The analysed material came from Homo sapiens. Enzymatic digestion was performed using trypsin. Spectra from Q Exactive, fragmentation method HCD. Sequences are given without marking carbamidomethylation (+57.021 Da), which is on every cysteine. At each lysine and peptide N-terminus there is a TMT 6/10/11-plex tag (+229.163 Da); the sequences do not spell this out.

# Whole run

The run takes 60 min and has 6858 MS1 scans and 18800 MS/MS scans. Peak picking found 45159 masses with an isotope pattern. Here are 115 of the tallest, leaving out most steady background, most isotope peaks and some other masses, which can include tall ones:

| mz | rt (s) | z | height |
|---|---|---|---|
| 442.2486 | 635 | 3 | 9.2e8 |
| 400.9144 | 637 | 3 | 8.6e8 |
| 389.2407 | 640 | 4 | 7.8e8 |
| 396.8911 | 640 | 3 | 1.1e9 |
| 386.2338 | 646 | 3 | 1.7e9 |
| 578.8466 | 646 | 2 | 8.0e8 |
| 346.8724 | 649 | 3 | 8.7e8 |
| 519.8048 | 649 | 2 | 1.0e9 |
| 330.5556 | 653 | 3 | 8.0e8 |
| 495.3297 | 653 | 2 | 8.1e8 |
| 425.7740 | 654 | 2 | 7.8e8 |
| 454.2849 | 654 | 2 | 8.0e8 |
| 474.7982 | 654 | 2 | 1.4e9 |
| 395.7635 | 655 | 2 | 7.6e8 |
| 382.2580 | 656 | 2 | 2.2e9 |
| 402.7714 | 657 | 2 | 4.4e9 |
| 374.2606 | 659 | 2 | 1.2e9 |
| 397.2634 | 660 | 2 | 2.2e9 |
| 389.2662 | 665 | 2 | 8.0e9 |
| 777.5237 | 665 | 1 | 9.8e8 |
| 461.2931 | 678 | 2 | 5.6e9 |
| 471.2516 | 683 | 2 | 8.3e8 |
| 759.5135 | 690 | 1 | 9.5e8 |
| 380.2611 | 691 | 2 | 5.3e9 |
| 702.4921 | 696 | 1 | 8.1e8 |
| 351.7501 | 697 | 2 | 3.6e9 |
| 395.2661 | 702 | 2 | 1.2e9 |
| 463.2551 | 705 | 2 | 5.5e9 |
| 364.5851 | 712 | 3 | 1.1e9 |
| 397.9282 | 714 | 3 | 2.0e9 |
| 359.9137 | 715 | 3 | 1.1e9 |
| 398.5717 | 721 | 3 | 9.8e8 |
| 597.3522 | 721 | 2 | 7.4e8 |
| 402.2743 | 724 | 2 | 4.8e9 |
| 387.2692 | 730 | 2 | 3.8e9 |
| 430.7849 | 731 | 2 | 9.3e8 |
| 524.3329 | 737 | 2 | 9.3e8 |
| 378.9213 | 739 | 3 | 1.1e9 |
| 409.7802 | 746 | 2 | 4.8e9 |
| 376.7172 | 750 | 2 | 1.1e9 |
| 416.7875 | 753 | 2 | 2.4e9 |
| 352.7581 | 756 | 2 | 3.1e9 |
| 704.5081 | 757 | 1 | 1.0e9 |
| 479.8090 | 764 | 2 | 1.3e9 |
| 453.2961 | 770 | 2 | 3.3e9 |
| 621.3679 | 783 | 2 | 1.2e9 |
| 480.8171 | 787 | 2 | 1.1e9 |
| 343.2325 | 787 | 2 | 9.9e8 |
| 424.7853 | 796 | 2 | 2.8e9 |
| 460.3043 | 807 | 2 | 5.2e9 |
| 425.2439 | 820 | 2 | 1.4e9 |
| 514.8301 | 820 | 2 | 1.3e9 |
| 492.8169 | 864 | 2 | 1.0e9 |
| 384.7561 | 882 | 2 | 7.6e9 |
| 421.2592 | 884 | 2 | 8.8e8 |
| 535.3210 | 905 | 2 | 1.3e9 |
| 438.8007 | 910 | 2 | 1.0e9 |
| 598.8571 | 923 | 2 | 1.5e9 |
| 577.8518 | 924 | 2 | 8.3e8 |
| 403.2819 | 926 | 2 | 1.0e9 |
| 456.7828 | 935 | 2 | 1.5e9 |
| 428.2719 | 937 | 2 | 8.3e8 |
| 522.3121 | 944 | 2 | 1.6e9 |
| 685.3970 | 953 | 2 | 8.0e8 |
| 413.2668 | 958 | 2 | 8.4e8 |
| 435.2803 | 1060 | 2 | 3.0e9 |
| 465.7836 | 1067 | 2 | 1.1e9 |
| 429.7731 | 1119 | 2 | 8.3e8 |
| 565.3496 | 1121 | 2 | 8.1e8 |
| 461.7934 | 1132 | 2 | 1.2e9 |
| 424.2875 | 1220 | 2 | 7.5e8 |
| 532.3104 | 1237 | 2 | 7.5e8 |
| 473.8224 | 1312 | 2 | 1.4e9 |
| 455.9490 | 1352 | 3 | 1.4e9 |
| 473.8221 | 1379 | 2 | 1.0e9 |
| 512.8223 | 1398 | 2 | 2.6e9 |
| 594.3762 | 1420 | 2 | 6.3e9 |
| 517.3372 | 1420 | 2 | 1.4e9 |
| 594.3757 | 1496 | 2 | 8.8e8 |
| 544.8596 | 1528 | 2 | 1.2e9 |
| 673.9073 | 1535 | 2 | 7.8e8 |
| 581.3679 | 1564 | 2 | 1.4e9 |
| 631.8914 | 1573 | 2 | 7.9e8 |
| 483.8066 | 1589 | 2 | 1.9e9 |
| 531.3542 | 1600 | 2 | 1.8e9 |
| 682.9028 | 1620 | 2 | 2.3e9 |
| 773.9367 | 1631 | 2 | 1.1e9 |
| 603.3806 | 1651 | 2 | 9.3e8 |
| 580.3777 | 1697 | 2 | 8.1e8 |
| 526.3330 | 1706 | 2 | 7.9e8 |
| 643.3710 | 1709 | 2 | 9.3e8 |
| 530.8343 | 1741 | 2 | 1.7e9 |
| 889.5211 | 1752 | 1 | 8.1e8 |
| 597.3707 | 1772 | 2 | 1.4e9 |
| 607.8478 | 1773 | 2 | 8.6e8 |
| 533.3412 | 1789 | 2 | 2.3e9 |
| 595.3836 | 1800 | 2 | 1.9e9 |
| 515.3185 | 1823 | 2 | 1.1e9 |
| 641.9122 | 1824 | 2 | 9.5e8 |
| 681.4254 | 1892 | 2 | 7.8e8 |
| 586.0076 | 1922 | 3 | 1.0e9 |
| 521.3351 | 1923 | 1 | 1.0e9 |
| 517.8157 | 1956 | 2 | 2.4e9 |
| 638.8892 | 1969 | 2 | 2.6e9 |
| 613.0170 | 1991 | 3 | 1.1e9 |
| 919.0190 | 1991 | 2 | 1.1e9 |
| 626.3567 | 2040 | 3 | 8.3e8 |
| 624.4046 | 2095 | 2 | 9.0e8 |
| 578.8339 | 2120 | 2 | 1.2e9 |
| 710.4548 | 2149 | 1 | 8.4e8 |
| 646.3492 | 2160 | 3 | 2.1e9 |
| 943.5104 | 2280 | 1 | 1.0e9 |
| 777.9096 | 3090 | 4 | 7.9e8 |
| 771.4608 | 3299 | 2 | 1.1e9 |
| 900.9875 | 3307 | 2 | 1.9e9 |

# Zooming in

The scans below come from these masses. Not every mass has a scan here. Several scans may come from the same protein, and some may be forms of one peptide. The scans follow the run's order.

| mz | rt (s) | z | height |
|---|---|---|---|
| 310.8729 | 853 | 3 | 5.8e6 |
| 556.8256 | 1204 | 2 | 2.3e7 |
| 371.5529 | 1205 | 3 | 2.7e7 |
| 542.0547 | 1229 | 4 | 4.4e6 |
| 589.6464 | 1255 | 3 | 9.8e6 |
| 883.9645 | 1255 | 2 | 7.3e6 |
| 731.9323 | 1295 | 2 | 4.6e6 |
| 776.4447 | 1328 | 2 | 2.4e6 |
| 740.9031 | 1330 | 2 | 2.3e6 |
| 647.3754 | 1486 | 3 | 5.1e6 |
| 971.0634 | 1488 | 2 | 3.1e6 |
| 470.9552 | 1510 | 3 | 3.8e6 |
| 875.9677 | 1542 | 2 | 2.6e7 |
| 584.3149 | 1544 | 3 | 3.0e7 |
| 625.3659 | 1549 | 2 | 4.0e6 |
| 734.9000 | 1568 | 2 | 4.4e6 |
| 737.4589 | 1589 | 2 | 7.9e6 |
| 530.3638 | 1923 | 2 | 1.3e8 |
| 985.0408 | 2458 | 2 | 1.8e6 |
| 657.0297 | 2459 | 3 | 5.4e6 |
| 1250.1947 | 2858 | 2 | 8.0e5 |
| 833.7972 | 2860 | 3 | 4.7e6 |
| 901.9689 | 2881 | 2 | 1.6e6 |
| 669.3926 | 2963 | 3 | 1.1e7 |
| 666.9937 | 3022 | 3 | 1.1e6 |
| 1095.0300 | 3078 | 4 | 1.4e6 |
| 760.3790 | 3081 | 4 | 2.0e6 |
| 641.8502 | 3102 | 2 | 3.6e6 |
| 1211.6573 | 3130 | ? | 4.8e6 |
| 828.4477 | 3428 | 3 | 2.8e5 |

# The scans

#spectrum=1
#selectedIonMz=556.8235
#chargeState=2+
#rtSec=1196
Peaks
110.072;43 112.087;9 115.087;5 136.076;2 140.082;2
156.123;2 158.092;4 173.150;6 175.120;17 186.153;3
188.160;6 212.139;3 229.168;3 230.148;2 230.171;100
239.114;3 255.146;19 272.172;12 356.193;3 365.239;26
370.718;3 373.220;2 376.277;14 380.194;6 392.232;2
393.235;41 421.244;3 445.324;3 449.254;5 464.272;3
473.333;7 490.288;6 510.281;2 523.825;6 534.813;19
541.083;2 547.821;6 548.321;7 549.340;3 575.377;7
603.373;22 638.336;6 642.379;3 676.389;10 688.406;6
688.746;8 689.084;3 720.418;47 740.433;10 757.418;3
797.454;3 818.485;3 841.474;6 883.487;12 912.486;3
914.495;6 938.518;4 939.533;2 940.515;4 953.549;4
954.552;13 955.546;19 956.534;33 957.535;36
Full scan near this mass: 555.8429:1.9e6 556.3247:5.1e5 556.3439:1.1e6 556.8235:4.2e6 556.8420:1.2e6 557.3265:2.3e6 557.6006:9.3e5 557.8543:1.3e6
ID: YPIHTPR (99%)
Peak labels: immonium H at 110.072 | immonium R-17 at 112.087 | immonium Y at 136.076 | y1-17 at 158.092 | y1 at 175.120 | tag ion at 230.171 | HT internal at 239.114 | y2-17 at 255.146 | y2 at 272.172 | y3-17 at 356.193 | a1 at 365.239 | b4^2+ at 370.718 | y3 at 373.220 | b1 at 393.235 | b5^2+ at 421.244 | PIHT internal at 449.254 | b2 at 490.288 | y4 at 510.281 | precursor-18^2+ at 547.821 | precursor-18^2+ isotope at 548.321 | a3 at 575.377 | b3 at 603.373 | y6 at 720.418 | b4 at 740.433 | b5 at 841.474

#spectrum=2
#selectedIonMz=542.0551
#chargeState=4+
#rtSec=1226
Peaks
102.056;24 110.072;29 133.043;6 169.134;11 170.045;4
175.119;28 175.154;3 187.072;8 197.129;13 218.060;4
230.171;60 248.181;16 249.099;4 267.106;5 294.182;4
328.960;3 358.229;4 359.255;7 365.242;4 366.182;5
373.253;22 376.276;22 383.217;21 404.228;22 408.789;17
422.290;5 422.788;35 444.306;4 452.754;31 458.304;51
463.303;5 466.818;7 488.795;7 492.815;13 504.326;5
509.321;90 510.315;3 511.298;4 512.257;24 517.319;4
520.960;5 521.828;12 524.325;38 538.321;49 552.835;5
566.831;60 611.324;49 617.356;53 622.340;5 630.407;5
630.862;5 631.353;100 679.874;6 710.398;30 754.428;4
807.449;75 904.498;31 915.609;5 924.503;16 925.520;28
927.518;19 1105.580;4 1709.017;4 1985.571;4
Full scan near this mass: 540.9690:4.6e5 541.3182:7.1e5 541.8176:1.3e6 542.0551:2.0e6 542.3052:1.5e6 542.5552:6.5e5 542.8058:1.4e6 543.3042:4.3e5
ID: KGTVACGEPPVVEHAR (99%)
Peak labels: immonium E at 102.056 | immonium H at 110.072 | immonium C(cam) at 133.043 | PV-28 internal at 169.134 | y1 at 175.119 | GE internal at 187.072 | PV internal at 197.129 | CG internal at 218.060 | tag ion at 230.171 | PPV internal at 294.182 | y3-17 at 366.182 | b3^2+ at 373.253 | y3 at 383.217 | y7^2+ at 404.228 | b4^2+ at 422.788 | y8^2+ at 452.754 | b5^2+ at 458.304 | y4 at 512.257 | b6^2+ at 538.321 | b7^2+ at 566.831 | y5 at 611.324 | b8-18^2+ at 622.340 | b8^2+ at 631.353 | b9^2+ at 679.874 | y6 at 710.398 | y7 at 807.449 | y8 at 904.498 | b5 at 915.609

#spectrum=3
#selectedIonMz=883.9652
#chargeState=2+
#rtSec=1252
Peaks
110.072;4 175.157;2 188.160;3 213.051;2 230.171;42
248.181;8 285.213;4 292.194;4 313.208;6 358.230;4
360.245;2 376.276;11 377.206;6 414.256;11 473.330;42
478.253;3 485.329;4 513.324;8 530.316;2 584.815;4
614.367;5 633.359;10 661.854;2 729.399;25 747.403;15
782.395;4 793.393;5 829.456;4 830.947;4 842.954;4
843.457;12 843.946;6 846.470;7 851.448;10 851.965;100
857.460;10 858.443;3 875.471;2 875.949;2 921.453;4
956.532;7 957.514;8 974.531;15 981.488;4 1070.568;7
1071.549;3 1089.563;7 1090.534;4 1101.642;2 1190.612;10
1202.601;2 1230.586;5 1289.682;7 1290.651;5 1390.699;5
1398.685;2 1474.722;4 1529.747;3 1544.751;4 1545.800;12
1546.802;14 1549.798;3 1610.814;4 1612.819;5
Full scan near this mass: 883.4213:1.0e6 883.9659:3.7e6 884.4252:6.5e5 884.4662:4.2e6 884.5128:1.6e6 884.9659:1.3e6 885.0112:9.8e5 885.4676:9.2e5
ID: M(ox)TVTDQVNCPK (99%)
Peak labels: tag ion at 230.171 | y1 at 376.276 | b1 at 377.206 | b2-64 at 414.256 | y2 at 473.330 | b2 at 478.253 | b3-64 at 513.324 | y3 at 633.359 | b5-64 at 729.399 | y4 at 747.403 | b5 at 793.393 | y5 at 846.470 | precursor-64^2+ at 851.965 | b6-64 at 857.460 | b6 at 921.453 | b7-64 at 956.532 | y6 at 974.531 | b8-64 at 1070.568 | y7-18 at 1071.549 | y7 at 1089.563 | y8 at 1190.612 | y9 at 1289.682

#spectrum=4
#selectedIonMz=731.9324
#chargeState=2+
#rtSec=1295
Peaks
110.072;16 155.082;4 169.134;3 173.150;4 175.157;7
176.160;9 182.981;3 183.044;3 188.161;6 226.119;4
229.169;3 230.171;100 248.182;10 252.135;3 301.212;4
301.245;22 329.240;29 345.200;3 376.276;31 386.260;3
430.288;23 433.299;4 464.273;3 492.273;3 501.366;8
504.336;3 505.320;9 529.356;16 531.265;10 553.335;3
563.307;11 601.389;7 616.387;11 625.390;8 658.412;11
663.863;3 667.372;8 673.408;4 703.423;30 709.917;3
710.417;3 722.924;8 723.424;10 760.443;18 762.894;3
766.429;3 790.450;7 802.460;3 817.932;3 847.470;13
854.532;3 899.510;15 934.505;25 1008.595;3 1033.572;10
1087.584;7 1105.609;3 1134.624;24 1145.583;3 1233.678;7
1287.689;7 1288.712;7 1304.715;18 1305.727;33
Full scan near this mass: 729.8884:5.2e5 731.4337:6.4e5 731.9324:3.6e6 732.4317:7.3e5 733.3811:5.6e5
ID: VTVSGSPTEK (99%)
Peak labels: tag ion at 230.171 | a1 at 301.245 | b1 at 329.240 | y1 at 376.276 | b2 at 430.288 | a3 at 501.366 | y2 at 505.320 | b3 at 529.356 | b4 at 616.387 | b5 at 673.408 | y4 at 703.423 | precursor-18^2+ at 722.924 | precursor-17^2+ at 723.424 | b6 at 760.443 | y5 at 790.450 | y6 at 847.470 | y7 at 934.505 | y8 at 1033.572 | b9 at 1087.584 | y9 at 1134.624

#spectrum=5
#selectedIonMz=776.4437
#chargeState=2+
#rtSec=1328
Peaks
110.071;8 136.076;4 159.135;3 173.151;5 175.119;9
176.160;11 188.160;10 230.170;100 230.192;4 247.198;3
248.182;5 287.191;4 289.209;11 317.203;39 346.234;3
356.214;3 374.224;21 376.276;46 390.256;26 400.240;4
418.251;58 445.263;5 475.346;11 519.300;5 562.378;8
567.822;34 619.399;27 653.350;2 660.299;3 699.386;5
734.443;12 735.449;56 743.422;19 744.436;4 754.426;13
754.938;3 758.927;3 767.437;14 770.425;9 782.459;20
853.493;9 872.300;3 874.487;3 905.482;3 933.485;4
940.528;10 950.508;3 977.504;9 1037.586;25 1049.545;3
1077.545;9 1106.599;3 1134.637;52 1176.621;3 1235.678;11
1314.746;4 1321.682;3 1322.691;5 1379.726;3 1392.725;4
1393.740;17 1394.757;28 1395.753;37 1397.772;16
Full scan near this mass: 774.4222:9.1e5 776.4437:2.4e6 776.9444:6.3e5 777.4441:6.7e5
ID: STPPSAYGSVK (99%)
Peak labels: immonium Y at 136.076 | tag ion at 230.170 | a1 at 289.209 | b1 at 317.203 | y1 at 376.276 | a2 at 390.256 | b2-18 at 400.240 | b2 at 418.251 | y2 at 475.346 | y8^2+ at 519.300 | y3 at 562.378 | y9^2+ at 567.822 | y4 at 619.399 | b5 at 699.386 | precursor-18^2+ at 767.437 | b6 at 770.425 | y5 at 782.459 | y6 at 853.493 | b7 at 933.485 | y7 at 940.528 | y8 at 1037.586 | a9 at 1049.545 | b9 at 1077.545 | y9 at 1134.637 | b10 at 1176.621 | y10 at 1235.678

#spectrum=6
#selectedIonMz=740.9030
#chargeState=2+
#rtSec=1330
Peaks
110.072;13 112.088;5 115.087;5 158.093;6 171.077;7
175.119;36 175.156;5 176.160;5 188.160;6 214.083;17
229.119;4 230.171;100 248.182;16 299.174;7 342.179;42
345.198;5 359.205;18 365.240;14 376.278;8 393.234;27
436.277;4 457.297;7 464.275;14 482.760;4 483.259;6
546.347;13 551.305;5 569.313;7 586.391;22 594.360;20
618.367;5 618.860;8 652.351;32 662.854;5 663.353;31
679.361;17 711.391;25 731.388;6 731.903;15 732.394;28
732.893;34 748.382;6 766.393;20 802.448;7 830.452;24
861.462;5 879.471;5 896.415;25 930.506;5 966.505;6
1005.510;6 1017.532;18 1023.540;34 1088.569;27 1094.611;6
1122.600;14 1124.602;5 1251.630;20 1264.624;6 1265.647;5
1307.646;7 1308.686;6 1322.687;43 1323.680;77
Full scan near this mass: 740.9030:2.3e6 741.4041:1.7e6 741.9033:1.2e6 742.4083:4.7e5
ID: YASQSISGVPSR (99%)
Peak labels: immonium R-17 at 112.088 | y1-17 at 158.093 | y1 at 175.119 | tag ion at 230.171 | y3-17 at 342.179 | y3 at 359.205 | a1 at 365.240 | b1 at 393.234 | a2 at 436.277 | b2 at 464.275 | b3 at 551.305 | b4 at 679.361 | precursor-18^2+ at 731.903 | precursor-17^2+ at 732.394 | precursor-17^2+ isotope at 732.893 | b5-18 at 748.382 | b5 at 766.393 | y8 at 802.448 | b6-18 at 861.462 | b6 at 879.471 | y9 at 930.506 | b7 at 966.505 | b8-18 at 1005.510 | y10 at 1017.532 | b8 at 1023.540 | y11 at 1088.569 | a9 at 1094.611 | b9 at 1122.600

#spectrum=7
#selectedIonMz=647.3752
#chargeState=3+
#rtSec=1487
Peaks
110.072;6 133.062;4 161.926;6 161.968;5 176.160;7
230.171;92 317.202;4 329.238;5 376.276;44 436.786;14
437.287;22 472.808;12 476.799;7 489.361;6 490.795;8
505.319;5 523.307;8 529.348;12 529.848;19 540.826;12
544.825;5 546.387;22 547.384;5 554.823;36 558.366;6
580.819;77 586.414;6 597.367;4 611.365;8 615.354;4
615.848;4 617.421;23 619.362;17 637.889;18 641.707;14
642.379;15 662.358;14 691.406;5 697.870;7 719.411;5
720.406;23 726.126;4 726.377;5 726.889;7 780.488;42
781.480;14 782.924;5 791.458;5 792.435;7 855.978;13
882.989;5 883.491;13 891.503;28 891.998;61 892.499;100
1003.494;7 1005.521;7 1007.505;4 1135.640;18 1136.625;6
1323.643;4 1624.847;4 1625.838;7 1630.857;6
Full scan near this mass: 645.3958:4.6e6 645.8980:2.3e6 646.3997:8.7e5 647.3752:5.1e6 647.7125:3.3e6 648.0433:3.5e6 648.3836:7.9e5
ID: SQNKEDYAGLK (99%)
Peak labels: tag ion at 230.171 | b1 at 317.202 | y1 at 376.276 | y2 at 489.361 | b5^2+ at 523.307 | y3-17 at 529.348 | y3 at 546.387 | b6^2+ at 580.819 | y4 at 617.421 | precursor-17^3+ at 641.707 | b7^2+ at 662.358 | y8^2+ at 691.406 | b8^2+ at 697.870 | b9^2+ at 726.377 | y5 at 780.488 | b10^2+ at 782.924

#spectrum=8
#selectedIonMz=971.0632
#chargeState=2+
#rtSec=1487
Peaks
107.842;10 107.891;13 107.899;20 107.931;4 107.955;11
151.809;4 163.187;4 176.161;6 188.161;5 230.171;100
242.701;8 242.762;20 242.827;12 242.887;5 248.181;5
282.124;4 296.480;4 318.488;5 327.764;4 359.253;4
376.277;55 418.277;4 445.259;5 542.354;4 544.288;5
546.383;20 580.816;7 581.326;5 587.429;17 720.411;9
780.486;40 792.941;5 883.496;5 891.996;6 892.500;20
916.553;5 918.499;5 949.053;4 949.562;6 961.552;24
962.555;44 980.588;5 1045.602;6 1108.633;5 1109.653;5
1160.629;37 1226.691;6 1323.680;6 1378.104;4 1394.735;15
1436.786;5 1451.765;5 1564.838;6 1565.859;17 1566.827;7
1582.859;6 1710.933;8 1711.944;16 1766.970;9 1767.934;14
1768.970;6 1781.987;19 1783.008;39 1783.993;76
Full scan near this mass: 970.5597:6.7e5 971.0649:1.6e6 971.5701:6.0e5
ID: SQNKEDYAGLK picked at isotope +1 (99%)
Peak labels: tag ion at 230.171 | y1-17 at 359.253 | y1 at 376.277 | b2 at 445.259 | y3 at 546.383 | b6^2+ at 580.816 | y5 at 780.486 | b4 at 916.553 | precursor-18^2+ at 961.552 | b5 at 1045.602 | b6 at 1160.629 | b7 at 1323.680 | b8 at 1394.735 | b9 at 1451.765 | b10 at 1564.838

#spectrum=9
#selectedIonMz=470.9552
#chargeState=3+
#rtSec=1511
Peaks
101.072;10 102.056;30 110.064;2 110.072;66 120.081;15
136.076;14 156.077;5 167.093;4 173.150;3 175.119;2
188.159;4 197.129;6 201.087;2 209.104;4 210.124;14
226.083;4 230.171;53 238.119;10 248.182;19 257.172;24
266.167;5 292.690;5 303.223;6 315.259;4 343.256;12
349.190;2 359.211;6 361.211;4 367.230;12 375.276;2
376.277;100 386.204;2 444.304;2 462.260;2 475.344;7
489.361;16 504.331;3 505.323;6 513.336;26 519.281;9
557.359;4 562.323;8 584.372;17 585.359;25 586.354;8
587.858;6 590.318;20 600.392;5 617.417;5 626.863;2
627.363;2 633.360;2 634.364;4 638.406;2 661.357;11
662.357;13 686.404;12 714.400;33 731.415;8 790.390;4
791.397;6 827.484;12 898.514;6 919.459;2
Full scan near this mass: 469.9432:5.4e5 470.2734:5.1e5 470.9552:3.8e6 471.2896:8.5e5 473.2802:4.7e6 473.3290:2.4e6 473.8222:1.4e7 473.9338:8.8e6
ID: LQNELAHK (99%)
Peak labels: immonium Q at 101.072 | immonium E at 102.056 | immonium H at 110.072 | AH internal at 209.104 | tag ion at 230.171 | y2^2+ at 257.172 | y3^2+ at 292.690 | a1 at 315.259 | b1 at 343.256 | y1 at 376.277 | y6-17^2+ at 462.260 | y2 at 513.336 | a3 at 557.359 | y3 at 584.372 | b3 at 585.359 | a4 at 686.404 | b4 at 714.400 | b5 at 827.484 | b6 at 898.514

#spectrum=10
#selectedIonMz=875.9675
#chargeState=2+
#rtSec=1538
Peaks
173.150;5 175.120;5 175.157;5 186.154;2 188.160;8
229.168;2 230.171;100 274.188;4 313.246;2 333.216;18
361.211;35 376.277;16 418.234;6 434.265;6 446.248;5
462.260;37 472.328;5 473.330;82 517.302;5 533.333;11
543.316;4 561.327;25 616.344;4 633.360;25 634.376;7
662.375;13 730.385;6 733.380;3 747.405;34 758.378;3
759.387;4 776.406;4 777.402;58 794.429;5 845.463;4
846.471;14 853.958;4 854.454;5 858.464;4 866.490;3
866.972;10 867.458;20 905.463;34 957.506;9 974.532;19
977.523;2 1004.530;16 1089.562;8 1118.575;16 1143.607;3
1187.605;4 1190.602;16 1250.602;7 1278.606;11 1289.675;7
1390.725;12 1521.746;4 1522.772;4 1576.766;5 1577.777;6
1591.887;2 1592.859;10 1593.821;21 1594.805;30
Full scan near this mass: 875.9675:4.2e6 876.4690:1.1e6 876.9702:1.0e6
Compared with scan 3, this peptide measures about 16.00 Da lighter. Shared peaks include that scan's y2, y3, y4, y5, y6, y7, y8 and y9. Moved by the same mass: scan 3's b1 to 361.211, b2 to 462.260, b5 to 777.402, b6 to 905.463.
ID: MTVTDQVNCPK (99%)
Peak labels: tag ion at 230.171 | a1 at 333.216 | b1 at 361.211 | y1 at 376.277 | a2 at 434.265 | b2 at 462.260 | y2 at 473.330 | a3 at 533.333 | b3-18 at 543.316 | b3 at 561.327 | y3 at 633.360 | a4 at 634.376 | b4 at 662.375 | y4 at 747.405 | b5-18 at 759.387 | b5 at 777.402 | y5 at 846.471 | precursor-17^2+ at 867.458 | b6 at 905.463 | y6-17 at 957.506 | y6 at 974.532 | b7 at 1004.530 | y7 at 1089.562 | b8 at 1118.575 | y8 at 1190.602 | a9 at 1250.602 | b9 at 1278.606 | y9 at 1289.675 | y10 at 1390.725

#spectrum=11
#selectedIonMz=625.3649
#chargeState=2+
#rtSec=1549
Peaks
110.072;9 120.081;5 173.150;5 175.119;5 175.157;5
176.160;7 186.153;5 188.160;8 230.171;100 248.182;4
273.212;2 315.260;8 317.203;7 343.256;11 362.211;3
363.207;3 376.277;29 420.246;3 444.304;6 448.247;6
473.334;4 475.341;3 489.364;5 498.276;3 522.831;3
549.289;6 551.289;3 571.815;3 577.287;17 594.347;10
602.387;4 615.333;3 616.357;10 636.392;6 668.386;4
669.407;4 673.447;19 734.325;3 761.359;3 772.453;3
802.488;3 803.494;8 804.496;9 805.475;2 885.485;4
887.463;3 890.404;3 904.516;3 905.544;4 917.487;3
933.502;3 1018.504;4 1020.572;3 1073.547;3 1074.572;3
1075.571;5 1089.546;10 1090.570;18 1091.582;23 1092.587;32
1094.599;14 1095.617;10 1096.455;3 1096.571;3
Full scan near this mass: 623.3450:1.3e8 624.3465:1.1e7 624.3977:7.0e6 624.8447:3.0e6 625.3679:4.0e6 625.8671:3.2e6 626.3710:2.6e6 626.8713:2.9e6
ID: SMEPSLK (98%)
Peak labels: tag ion at 230.171 | b1 at 317.203 | y1 at 376.277 | a2 at 420.246 | b2 at 448.247 | y2 at 489.364 | a3 at 549.289 | b3 at 577.287 | precursor-18^2+ at 616.357 | y4 at 673.447 | y5 at 802.488

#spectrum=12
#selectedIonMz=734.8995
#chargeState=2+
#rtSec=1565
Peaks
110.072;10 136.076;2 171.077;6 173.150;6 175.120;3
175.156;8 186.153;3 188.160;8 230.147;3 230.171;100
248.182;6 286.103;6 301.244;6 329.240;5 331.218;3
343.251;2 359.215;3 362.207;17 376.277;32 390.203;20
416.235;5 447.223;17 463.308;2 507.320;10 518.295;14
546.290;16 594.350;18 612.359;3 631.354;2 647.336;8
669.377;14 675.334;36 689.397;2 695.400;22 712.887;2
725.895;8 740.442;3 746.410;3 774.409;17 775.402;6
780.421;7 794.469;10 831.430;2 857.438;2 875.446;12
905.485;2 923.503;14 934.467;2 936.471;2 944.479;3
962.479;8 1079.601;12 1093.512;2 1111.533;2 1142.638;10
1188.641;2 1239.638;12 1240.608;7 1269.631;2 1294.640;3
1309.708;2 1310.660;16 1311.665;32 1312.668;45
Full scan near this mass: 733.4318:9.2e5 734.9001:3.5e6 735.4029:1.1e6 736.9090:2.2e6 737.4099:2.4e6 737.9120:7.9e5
ID: CGVEVTSMK (99%)
Peak labels: tag ion at 230.171 | a1 at 362.207 | y1 at 376.277 | b1 at 390.203 | b2 at 447.223 | y2 at 507.320 | a3 at 518.295 | b3 at 546.290 | y3 at 594.350 | a4 at 647.336 | b4 at 675.334 | y4 at 695.400 | precursor-18^2+ at 725.895 | a5 at 746.410 | b5 at 774.409 | y5 at 794.469 | b6-18 at 857.438 | b6 at 875.446 | y6-18 at 905.485 | y6 at 923.503 | b7-18 at 944.479 | b7 at 962.479 | y8 at 1079.601 | b8 at 1093.512

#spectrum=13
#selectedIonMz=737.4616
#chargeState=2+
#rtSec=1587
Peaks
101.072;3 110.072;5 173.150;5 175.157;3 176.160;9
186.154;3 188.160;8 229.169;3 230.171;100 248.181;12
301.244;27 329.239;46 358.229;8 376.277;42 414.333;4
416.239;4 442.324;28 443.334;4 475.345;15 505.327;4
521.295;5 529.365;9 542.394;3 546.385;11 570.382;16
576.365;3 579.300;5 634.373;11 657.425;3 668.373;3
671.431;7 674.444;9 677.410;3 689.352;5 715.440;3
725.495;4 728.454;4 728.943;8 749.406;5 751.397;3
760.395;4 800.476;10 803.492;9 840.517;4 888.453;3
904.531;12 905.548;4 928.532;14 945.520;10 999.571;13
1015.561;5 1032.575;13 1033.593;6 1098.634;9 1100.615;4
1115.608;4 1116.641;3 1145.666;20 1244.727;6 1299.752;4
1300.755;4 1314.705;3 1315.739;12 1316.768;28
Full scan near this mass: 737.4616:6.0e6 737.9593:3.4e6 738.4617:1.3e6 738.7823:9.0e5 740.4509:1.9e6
ID: VLQTEQAVK (90%)
Peak labels: immonium Q at 101.072 | tag ion at 230.171 | a1 at 301.244 | b1 at 329.239 | y1 at 376.277 | a2 at 414.333 | b2 at 442.324 | y2 at 475.345 | a3 at 542.394 | y3 at 546.385 | b3 at 570.382 | b4 at 671.431 | y4 at 674.444 | precursor-18^2+ at 728.454 | precursor-17^2+ at 728.943 | b5 at 800.476 | y5 at 803.492 | y6 at 904.531 | b6 at 928.532 | b7 at 999.571 | y7-17 at 1015.561 | b8 at 1098.634 | y8 at 1145.666

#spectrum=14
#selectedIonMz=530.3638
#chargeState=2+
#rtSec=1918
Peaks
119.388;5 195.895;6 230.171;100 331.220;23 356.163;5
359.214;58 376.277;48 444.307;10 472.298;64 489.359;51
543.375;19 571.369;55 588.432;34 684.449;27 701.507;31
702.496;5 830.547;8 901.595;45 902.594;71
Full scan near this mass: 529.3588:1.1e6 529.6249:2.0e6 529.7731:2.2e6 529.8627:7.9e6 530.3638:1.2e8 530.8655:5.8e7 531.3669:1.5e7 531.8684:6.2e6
ID: no confident match

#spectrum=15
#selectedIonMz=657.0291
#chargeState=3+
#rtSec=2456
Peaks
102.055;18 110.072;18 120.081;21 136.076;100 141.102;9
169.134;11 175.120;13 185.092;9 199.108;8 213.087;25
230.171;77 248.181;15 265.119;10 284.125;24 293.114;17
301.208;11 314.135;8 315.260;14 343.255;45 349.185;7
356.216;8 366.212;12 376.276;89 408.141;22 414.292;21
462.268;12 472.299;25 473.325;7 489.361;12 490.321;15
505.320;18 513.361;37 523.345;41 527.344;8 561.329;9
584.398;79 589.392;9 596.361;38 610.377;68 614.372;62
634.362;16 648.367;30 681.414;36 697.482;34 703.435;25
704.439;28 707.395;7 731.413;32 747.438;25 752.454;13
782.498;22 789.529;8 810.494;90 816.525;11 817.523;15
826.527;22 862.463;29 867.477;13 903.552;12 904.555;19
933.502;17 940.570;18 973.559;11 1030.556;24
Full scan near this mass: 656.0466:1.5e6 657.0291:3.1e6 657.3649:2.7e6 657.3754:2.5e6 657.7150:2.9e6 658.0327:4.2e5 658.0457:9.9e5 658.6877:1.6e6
ID: LPSSPVYEDAASFK (99%)
Peak labels: immonium E at 102.055 | immonium F at 120.081 | immonium Y at 136.076 | PS internal at 185.092 | tag ion at 230.171 | YE-28 internal at 265.119 | YE internal at 293.114 | a1 at 315.260 | b1 at 343.255 | y1 at 376.276 | YED internal at 408.141 | y2 at 523.345 | b3 at 527.344 | b4-18 at 596.361 | y3 at 610.377 | b4 at 614.372 | y4 at 681.414 | y5 at 752.454 | a6 at 782.498 | b6 at 810.494 | y6 at 867.477 | b7 at 973.559
Further peaks fit a co-eluting peptide: AIVAIENPADVSVISSR (3+), giving y1 at 175.120 | y3 at 349.185 | b2 at 414.292 | y4 at 462.268 | b3 at 513.361 | b4 at 584.398 | y6 at 648.367 | b5 at 697.482 | y7 at 747.438 | b6 at 826.527 | y8 at 862.463 | y9 at 933.502 | b7 at 940.570 | y10 at 1030.556

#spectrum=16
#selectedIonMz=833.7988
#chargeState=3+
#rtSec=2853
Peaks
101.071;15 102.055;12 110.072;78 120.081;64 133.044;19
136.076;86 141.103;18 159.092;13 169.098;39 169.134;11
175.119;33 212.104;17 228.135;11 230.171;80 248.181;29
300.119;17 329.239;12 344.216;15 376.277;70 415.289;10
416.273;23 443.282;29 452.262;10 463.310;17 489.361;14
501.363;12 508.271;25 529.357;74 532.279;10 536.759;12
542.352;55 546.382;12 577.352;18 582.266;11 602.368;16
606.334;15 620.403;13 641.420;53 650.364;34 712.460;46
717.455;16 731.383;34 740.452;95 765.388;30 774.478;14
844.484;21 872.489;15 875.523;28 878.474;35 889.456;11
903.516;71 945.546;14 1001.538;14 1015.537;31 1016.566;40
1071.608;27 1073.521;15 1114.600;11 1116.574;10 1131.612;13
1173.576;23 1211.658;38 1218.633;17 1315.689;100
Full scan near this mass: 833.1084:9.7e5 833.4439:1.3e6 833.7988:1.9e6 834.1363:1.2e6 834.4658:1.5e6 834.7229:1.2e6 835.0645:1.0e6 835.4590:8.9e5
ID: VSLPNYPAIPSDATLEVQSLR (99%)
Peak labels: immonium Q at 101.071 | immonium E at 102.055 | immonium Y at 136.076 | y1 at 175.119 | tag ion at 230.171 | PSD internal at 300.119 | b1 at 329.239 | b2 at 416.273 | a3 at 501.363 | b3 at 529.357 | y5 at 602.368 | a5 at 712.460 | b5 at 740.452 | y7 at 844.484 | a6 at 875.523 | b6 at 903.516 | y8 at 945.546 | y9 at 1016.566 | b8 at 1071.608 | y10 at 1131.612 | y11 at 1218.633 | y12 at 1315.689

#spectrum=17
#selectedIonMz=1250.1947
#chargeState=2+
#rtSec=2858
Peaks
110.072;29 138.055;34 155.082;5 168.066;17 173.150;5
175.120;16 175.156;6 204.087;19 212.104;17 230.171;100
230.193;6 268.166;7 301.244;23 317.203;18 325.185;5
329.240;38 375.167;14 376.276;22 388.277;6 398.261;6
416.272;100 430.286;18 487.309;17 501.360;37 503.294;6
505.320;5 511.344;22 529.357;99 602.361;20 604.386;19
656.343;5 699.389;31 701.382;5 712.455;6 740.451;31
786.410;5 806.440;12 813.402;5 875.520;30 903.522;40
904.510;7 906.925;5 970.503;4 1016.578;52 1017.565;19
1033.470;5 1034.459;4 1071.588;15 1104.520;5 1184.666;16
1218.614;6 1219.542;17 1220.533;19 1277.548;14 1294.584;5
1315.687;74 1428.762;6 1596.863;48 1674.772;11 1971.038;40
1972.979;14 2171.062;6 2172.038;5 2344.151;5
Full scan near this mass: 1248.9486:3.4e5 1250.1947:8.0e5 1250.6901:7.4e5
Same neutral mass as scan 16, at another charge and at about the same time. Shared peaks include that scan's b5, b6, b8, y1, y5, y9, y11 and y12.
ID: VSLPNYPAIPSDATLEVQSLR (99%)
Peak labels: y1 at 175.120 | PN internal at 212.104 | tag ion at 230.171 | a1 at 301.244 | LPN internal at 325.185 | b1 at 329.240 | PNY internal at 375.167 | a2 at 388.277 | b2-18 at 398.261 | b2 at 416.272 | a3 at 501.360 | y4 at 503.294 | b3-18 at 511.344 | b3 at 529.357 | y5 at 602.361 | PNYPAI internal at 656.343 | a5 at 712.455 | b5 at 740.451 | a6 at 875.520 | b6 at 903.522 | y9 at 1016.578 | b8 at 1071.588 | y11 at 1218.614 | y12 at 1315.687 | y13 at 1428.762 | y15 at 1596.863 | y18 at 1971.038

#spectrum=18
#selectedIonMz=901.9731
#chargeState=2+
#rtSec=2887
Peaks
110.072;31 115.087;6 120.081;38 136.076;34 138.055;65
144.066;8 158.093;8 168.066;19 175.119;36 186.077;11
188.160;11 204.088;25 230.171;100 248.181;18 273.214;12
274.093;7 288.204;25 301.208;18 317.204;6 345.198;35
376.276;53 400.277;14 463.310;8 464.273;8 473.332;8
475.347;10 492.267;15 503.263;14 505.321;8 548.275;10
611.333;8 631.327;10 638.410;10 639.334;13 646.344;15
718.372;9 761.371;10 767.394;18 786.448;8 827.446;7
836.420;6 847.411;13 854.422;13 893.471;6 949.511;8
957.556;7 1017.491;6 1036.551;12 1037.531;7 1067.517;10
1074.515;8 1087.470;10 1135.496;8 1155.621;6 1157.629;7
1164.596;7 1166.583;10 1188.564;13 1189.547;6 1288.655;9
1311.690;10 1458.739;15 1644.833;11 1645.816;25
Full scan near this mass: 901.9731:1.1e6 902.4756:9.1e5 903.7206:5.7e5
ID: DFFQSYGNVVELR (99%)
Peak labels: immonium F at 120.081 | immonium Y at 136.076 | y1-17 at 158.093 | y1 at 175.119 | tag ion at 230.171 | y2 at 288.204 | a1 at 317.204 | b1 at 345.198 | a2 at 464.273 | b2 at 492.267 | a3 at 611.333 | b3 at 639.334 | b4 at 767.394 | y7 at 786.448 | b5-18 at 836.420 | b5 at 854.422 | y8 at 949.511 | b6 at 1017.491 | y9 at 1036.551 | b7 at 1074.515 | y10 at 1164.596 | b8 at 1188.564 | y12 at 1458.739

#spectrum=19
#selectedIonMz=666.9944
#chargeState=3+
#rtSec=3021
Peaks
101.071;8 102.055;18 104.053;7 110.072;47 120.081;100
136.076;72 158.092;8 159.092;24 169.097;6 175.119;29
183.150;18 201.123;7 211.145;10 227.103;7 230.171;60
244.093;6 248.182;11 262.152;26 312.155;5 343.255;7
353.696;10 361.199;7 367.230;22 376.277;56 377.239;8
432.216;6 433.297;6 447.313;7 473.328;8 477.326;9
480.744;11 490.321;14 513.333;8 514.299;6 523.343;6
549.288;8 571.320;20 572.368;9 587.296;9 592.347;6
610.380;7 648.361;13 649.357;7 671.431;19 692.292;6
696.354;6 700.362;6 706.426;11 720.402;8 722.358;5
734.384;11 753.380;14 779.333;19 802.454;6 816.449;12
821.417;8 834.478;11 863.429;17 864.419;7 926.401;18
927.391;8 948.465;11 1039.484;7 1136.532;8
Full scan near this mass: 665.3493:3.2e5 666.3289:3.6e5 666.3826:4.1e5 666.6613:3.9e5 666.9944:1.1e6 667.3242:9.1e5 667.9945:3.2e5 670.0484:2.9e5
ID: HFGYEPLFSWEDSR (99%)
Peak labels: immonium E at 102.055 | immonium H at 110.072 | immonium F at 120.081 | immonium Y at 136.076 | y1-17 at 158.092 | immonium W at 159.092 | y1 at 175.119 | PL-28 internal at 183.150 | PL internal at 211.145 | EP internal at 227.103 | tag ion at 230.171 | y2 at 262.152 | b1 at 367.230 | b5^2+ at 432.216 | b6^2+ at 480.744 | b2 at 514.299 | b3 at 571.320 | b4 at 734.384 | y6 at 779.333 | b5 at 863.429 | y7 at 926.401 | y8 at 1039.484 | y9 at 1136.532

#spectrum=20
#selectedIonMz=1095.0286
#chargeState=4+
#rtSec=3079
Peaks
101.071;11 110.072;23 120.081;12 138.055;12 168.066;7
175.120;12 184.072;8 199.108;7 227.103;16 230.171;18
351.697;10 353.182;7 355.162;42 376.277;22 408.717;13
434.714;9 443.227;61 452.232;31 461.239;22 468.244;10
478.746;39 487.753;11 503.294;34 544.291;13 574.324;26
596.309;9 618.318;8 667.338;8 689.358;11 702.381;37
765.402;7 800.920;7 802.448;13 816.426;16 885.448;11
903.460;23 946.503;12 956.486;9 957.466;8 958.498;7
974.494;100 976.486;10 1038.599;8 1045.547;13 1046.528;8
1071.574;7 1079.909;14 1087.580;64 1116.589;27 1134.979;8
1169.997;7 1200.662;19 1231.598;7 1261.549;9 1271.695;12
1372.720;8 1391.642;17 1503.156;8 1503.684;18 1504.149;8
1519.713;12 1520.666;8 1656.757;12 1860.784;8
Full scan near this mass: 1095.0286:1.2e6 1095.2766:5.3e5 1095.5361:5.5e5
ID: ACLQNSAIIATPEQLQAAYEDGFHQCDAGWLADQTVR (99%)
Peak labels: immonium Q at 101.071 | immonium H at 110.072 | immonium F at 120.081 | y1 at 175.120 | TP internal at 199.108 | PE internal at 227.103 | tag ion at 230.171 | PEQ internal at 355.162 | b2-18 at 443.227 | b2 at 461.239 | PEQL internal at 468.244 | y4 at 503.294 | b3 at 574.324 | PEQLQ internal at 596.309 | y5 at 618.318 | PEQLQA internal at 667.338 | y6 at 689.358 | b4 at 702.381 | y7 at 802.448 | b5 at 816.426 | b6-18 at 885.448 | b6 at 903.460 | a7 at 946.503 | b7-18 at 956.486 | b7-17 at 957.466 | b7 at 974.494 | y9 at 1045.547 | b8 at 1087.580 | y10 at 1116.589 | b9 at 1200.662 | y11 at 1231.598 | b10 at 1271.695 | y12 at 1391.642 | y13 at 1519.713 | y14 at 1656.757

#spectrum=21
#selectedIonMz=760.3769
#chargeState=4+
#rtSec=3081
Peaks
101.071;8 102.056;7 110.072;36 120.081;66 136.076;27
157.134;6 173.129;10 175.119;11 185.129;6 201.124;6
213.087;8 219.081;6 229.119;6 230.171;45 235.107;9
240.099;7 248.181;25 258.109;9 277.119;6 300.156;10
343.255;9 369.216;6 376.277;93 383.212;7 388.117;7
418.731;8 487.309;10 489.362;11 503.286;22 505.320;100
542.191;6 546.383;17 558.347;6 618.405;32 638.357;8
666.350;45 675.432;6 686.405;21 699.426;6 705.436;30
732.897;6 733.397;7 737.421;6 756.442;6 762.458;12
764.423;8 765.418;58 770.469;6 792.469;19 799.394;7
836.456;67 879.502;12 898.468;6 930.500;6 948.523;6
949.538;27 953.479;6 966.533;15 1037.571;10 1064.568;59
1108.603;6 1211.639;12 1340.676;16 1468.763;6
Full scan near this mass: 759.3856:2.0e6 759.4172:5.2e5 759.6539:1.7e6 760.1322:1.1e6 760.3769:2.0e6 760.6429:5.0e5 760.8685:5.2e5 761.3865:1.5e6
ID: LCYVALDFEQEMAMAASSSSLEK (99%)
Peak labels: immonium Q at 101.071 | immonium E at 102.056 | immonium F at 120.081 | immonium Y at 136.076 | AL-28 internal at 157.134 | SL-28 internal at 173.129 | AL internal at 185.129 | SL internal at 201.124 | LD internal at 229.119 | tag ion at 230.171 | EQ-18 internal at 240.099 | EQ internal at 258.109 | FE internal at 277.119 | ALD internal at 300.156 | b1 at 343.255 | y1 at 376.277 | y2-18 at 487.309 | b2 at 503.286 | y2 at 505.320 | y3 at 618.405 | a3 at 638.357 | b3 at 666.350 | y4 at 705.436 | a4 at 737.421 | b4 at 765.418 | y5 at 792.469 | b5 at 836.456 | y6 at 879.502 | y7-18 at 948.523 | b6 at 949.538 | y7 at 966.533 | y8 at 1037.571 | b7 at 1064.568 | y9 at 1108.603 | b8 at 1211.639 | b9 at 1340.676

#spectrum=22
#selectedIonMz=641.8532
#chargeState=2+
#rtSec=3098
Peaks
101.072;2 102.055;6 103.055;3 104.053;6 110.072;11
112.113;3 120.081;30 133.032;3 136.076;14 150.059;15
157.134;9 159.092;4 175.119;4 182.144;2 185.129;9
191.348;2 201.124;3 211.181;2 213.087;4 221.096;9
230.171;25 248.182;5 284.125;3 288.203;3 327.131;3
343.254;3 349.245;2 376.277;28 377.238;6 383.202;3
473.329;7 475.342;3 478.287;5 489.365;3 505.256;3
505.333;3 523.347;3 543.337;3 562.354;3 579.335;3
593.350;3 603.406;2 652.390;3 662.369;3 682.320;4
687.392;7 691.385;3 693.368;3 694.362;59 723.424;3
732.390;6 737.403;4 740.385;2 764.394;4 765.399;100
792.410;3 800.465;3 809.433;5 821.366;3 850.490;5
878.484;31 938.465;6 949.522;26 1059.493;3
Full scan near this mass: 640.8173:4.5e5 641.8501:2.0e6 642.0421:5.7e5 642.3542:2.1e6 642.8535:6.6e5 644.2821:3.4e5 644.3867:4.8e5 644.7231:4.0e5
ID: FTTDAIALAM (99%)
Peak labels: immonium M at 104.053 | immonium F at 120.081 | y1 at 150.059 | AI-28 internal at 157.134 | AI internal at 185.129 | y2 at 221.096 | tag ion at 230.171 | a1 at 349.245 | b1 at 377.238 | b2 at 478.287 | b3 at 579.335 | b4 at 694.362 | a5 at 737.403 | b5 at 765.399 | a6 at 850.490 | b6 at 878.484 | b7 at 949.522

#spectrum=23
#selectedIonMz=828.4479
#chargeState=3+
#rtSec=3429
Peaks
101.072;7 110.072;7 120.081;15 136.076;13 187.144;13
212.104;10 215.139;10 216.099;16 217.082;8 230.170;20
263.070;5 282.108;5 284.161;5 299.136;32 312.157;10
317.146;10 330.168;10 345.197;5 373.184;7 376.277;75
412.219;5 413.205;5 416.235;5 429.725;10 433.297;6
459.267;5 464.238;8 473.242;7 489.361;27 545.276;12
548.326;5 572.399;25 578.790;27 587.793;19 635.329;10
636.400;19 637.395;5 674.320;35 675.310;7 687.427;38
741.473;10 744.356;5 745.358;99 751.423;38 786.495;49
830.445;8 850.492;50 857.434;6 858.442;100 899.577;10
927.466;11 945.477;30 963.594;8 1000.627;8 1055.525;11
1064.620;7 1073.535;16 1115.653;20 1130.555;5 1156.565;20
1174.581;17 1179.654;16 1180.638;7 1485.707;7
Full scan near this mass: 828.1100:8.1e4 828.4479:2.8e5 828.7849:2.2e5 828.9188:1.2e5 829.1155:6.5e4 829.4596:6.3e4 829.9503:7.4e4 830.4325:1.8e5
ID: MRHGFSGIPITETGTM(ox)GSK picked at isotope +2 (25%)
Peak labels: immonium H at 110.072 | immonium F at 120.081 | tag ion at 230.170 | y1 at 376.277 | b5^2+ at 429.725 | b6-18^2+ at 464.238 | b6^2+ at 473.242 | y9^2+ at 578.790 | y10^2+ at 635.329 | b14^2+ at 857.434 | b5 at 858.442 | b6-18 at 927.466 | b6 at 945.477 | y8 at 1055.525 | y9 at 1156.565

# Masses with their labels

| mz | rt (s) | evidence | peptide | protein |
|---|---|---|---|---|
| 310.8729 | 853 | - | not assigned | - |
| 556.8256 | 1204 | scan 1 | YPIHTPR | ACAN |
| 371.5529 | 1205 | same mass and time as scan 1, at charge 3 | YPIHTPR | ACAN |
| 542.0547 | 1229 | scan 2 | KGTVACGEPPVVEHAR | ACAN |
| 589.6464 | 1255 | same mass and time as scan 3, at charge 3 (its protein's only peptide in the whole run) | M(ox)TVTDQVNCPK | APOD (rests on one peptide) |
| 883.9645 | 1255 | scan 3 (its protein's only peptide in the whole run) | M(ox)TVTDQVNCPK | APOD (rests on one peptide) |
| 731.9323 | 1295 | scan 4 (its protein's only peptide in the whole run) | VTVSGSPTEK | MESD (rests on one peptide) |
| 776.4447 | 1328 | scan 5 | STPPSAYGSVK | ANXA2 (or a close relative) |
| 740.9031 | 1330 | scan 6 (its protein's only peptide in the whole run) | YASQSISGVPSR | IGKV6D-21 (or a close relative) (rests on one peptide) |
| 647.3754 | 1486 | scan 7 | SQNKEDYAGLK | GSTO1 |
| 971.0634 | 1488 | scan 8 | SQNKEDYAGLK picked at isotope +1 | GSTO1 |
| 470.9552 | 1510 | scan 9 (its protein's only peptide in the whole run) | LQNELAHK | UACA (rests on one peptide) |
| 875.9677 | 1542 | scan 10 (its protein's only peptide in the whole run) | MTVTDQVNCPK | APOD (rests on one peptide) |
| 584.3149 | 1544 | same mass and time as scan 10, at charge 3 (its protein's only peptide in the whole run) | MTVTDQVNCPK | APOD (rests on one peptide) |
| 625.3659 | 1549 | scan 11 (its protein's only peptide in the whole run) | SMEPSLK | NCKAP1L (rests on one peptide) |
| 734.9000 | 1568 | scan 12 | CGVEVTSMK | ACSL1 |
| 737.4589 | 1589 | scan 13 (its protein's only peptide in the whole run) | VLQTEQAVK | AAMDC (rests on one peptide) |
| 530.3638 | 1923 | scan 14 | not assigned | - |
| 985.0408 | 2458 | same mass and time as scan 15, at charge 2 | LPSSPVYEDAASFK | CTTN |
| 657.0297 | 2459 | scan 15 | LPSSPVYEDAASFK | CTTN |
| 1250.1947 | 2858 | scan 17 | VSLPNYPAIPSDATLEVQSLR | ACAN |
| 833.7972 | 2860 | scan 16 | VSLPNYPAIPSDATLEVQSLR | ACAN |
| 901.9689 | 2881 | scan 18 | DFFQSYGNVVELR | G3BP1 |
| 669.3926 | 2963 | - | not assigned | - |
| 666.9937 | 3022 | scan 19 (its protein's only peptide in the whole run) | HFGYEPLFSWEDSR | HSD3B7 (rests on one peptide) |
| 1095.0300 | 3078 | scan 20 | ACLQNSAIIATPEQLQAAYEDGFHQCDAGWLADQTVR | ACAN |
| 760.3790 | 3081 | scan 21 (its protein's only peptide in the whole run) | LCYVALDFEQEMAMAASSSSLEK | POTEI (rests on one peptide) |
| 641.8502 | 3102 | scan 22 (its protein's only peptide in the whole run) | FTTDAIALAM | PSMB9 (rests on one peptide) |
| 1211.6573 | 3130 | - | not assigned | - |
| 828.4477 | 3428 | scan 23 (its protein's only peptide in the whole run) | MRHGFSGIPITETGTM(ox)GSK picked at isotope +2 (only a guess) | IMPDH1, if the peptide is right (rests on one peptide) |

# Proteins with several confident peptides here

- Scans 1, 2, 16, 17 and 20: 4 peptides of Aggrecan core protein (ACAN, P16112). These scans cover residues 104-124, 174-217 and 2442-2457 of its 2530 residues.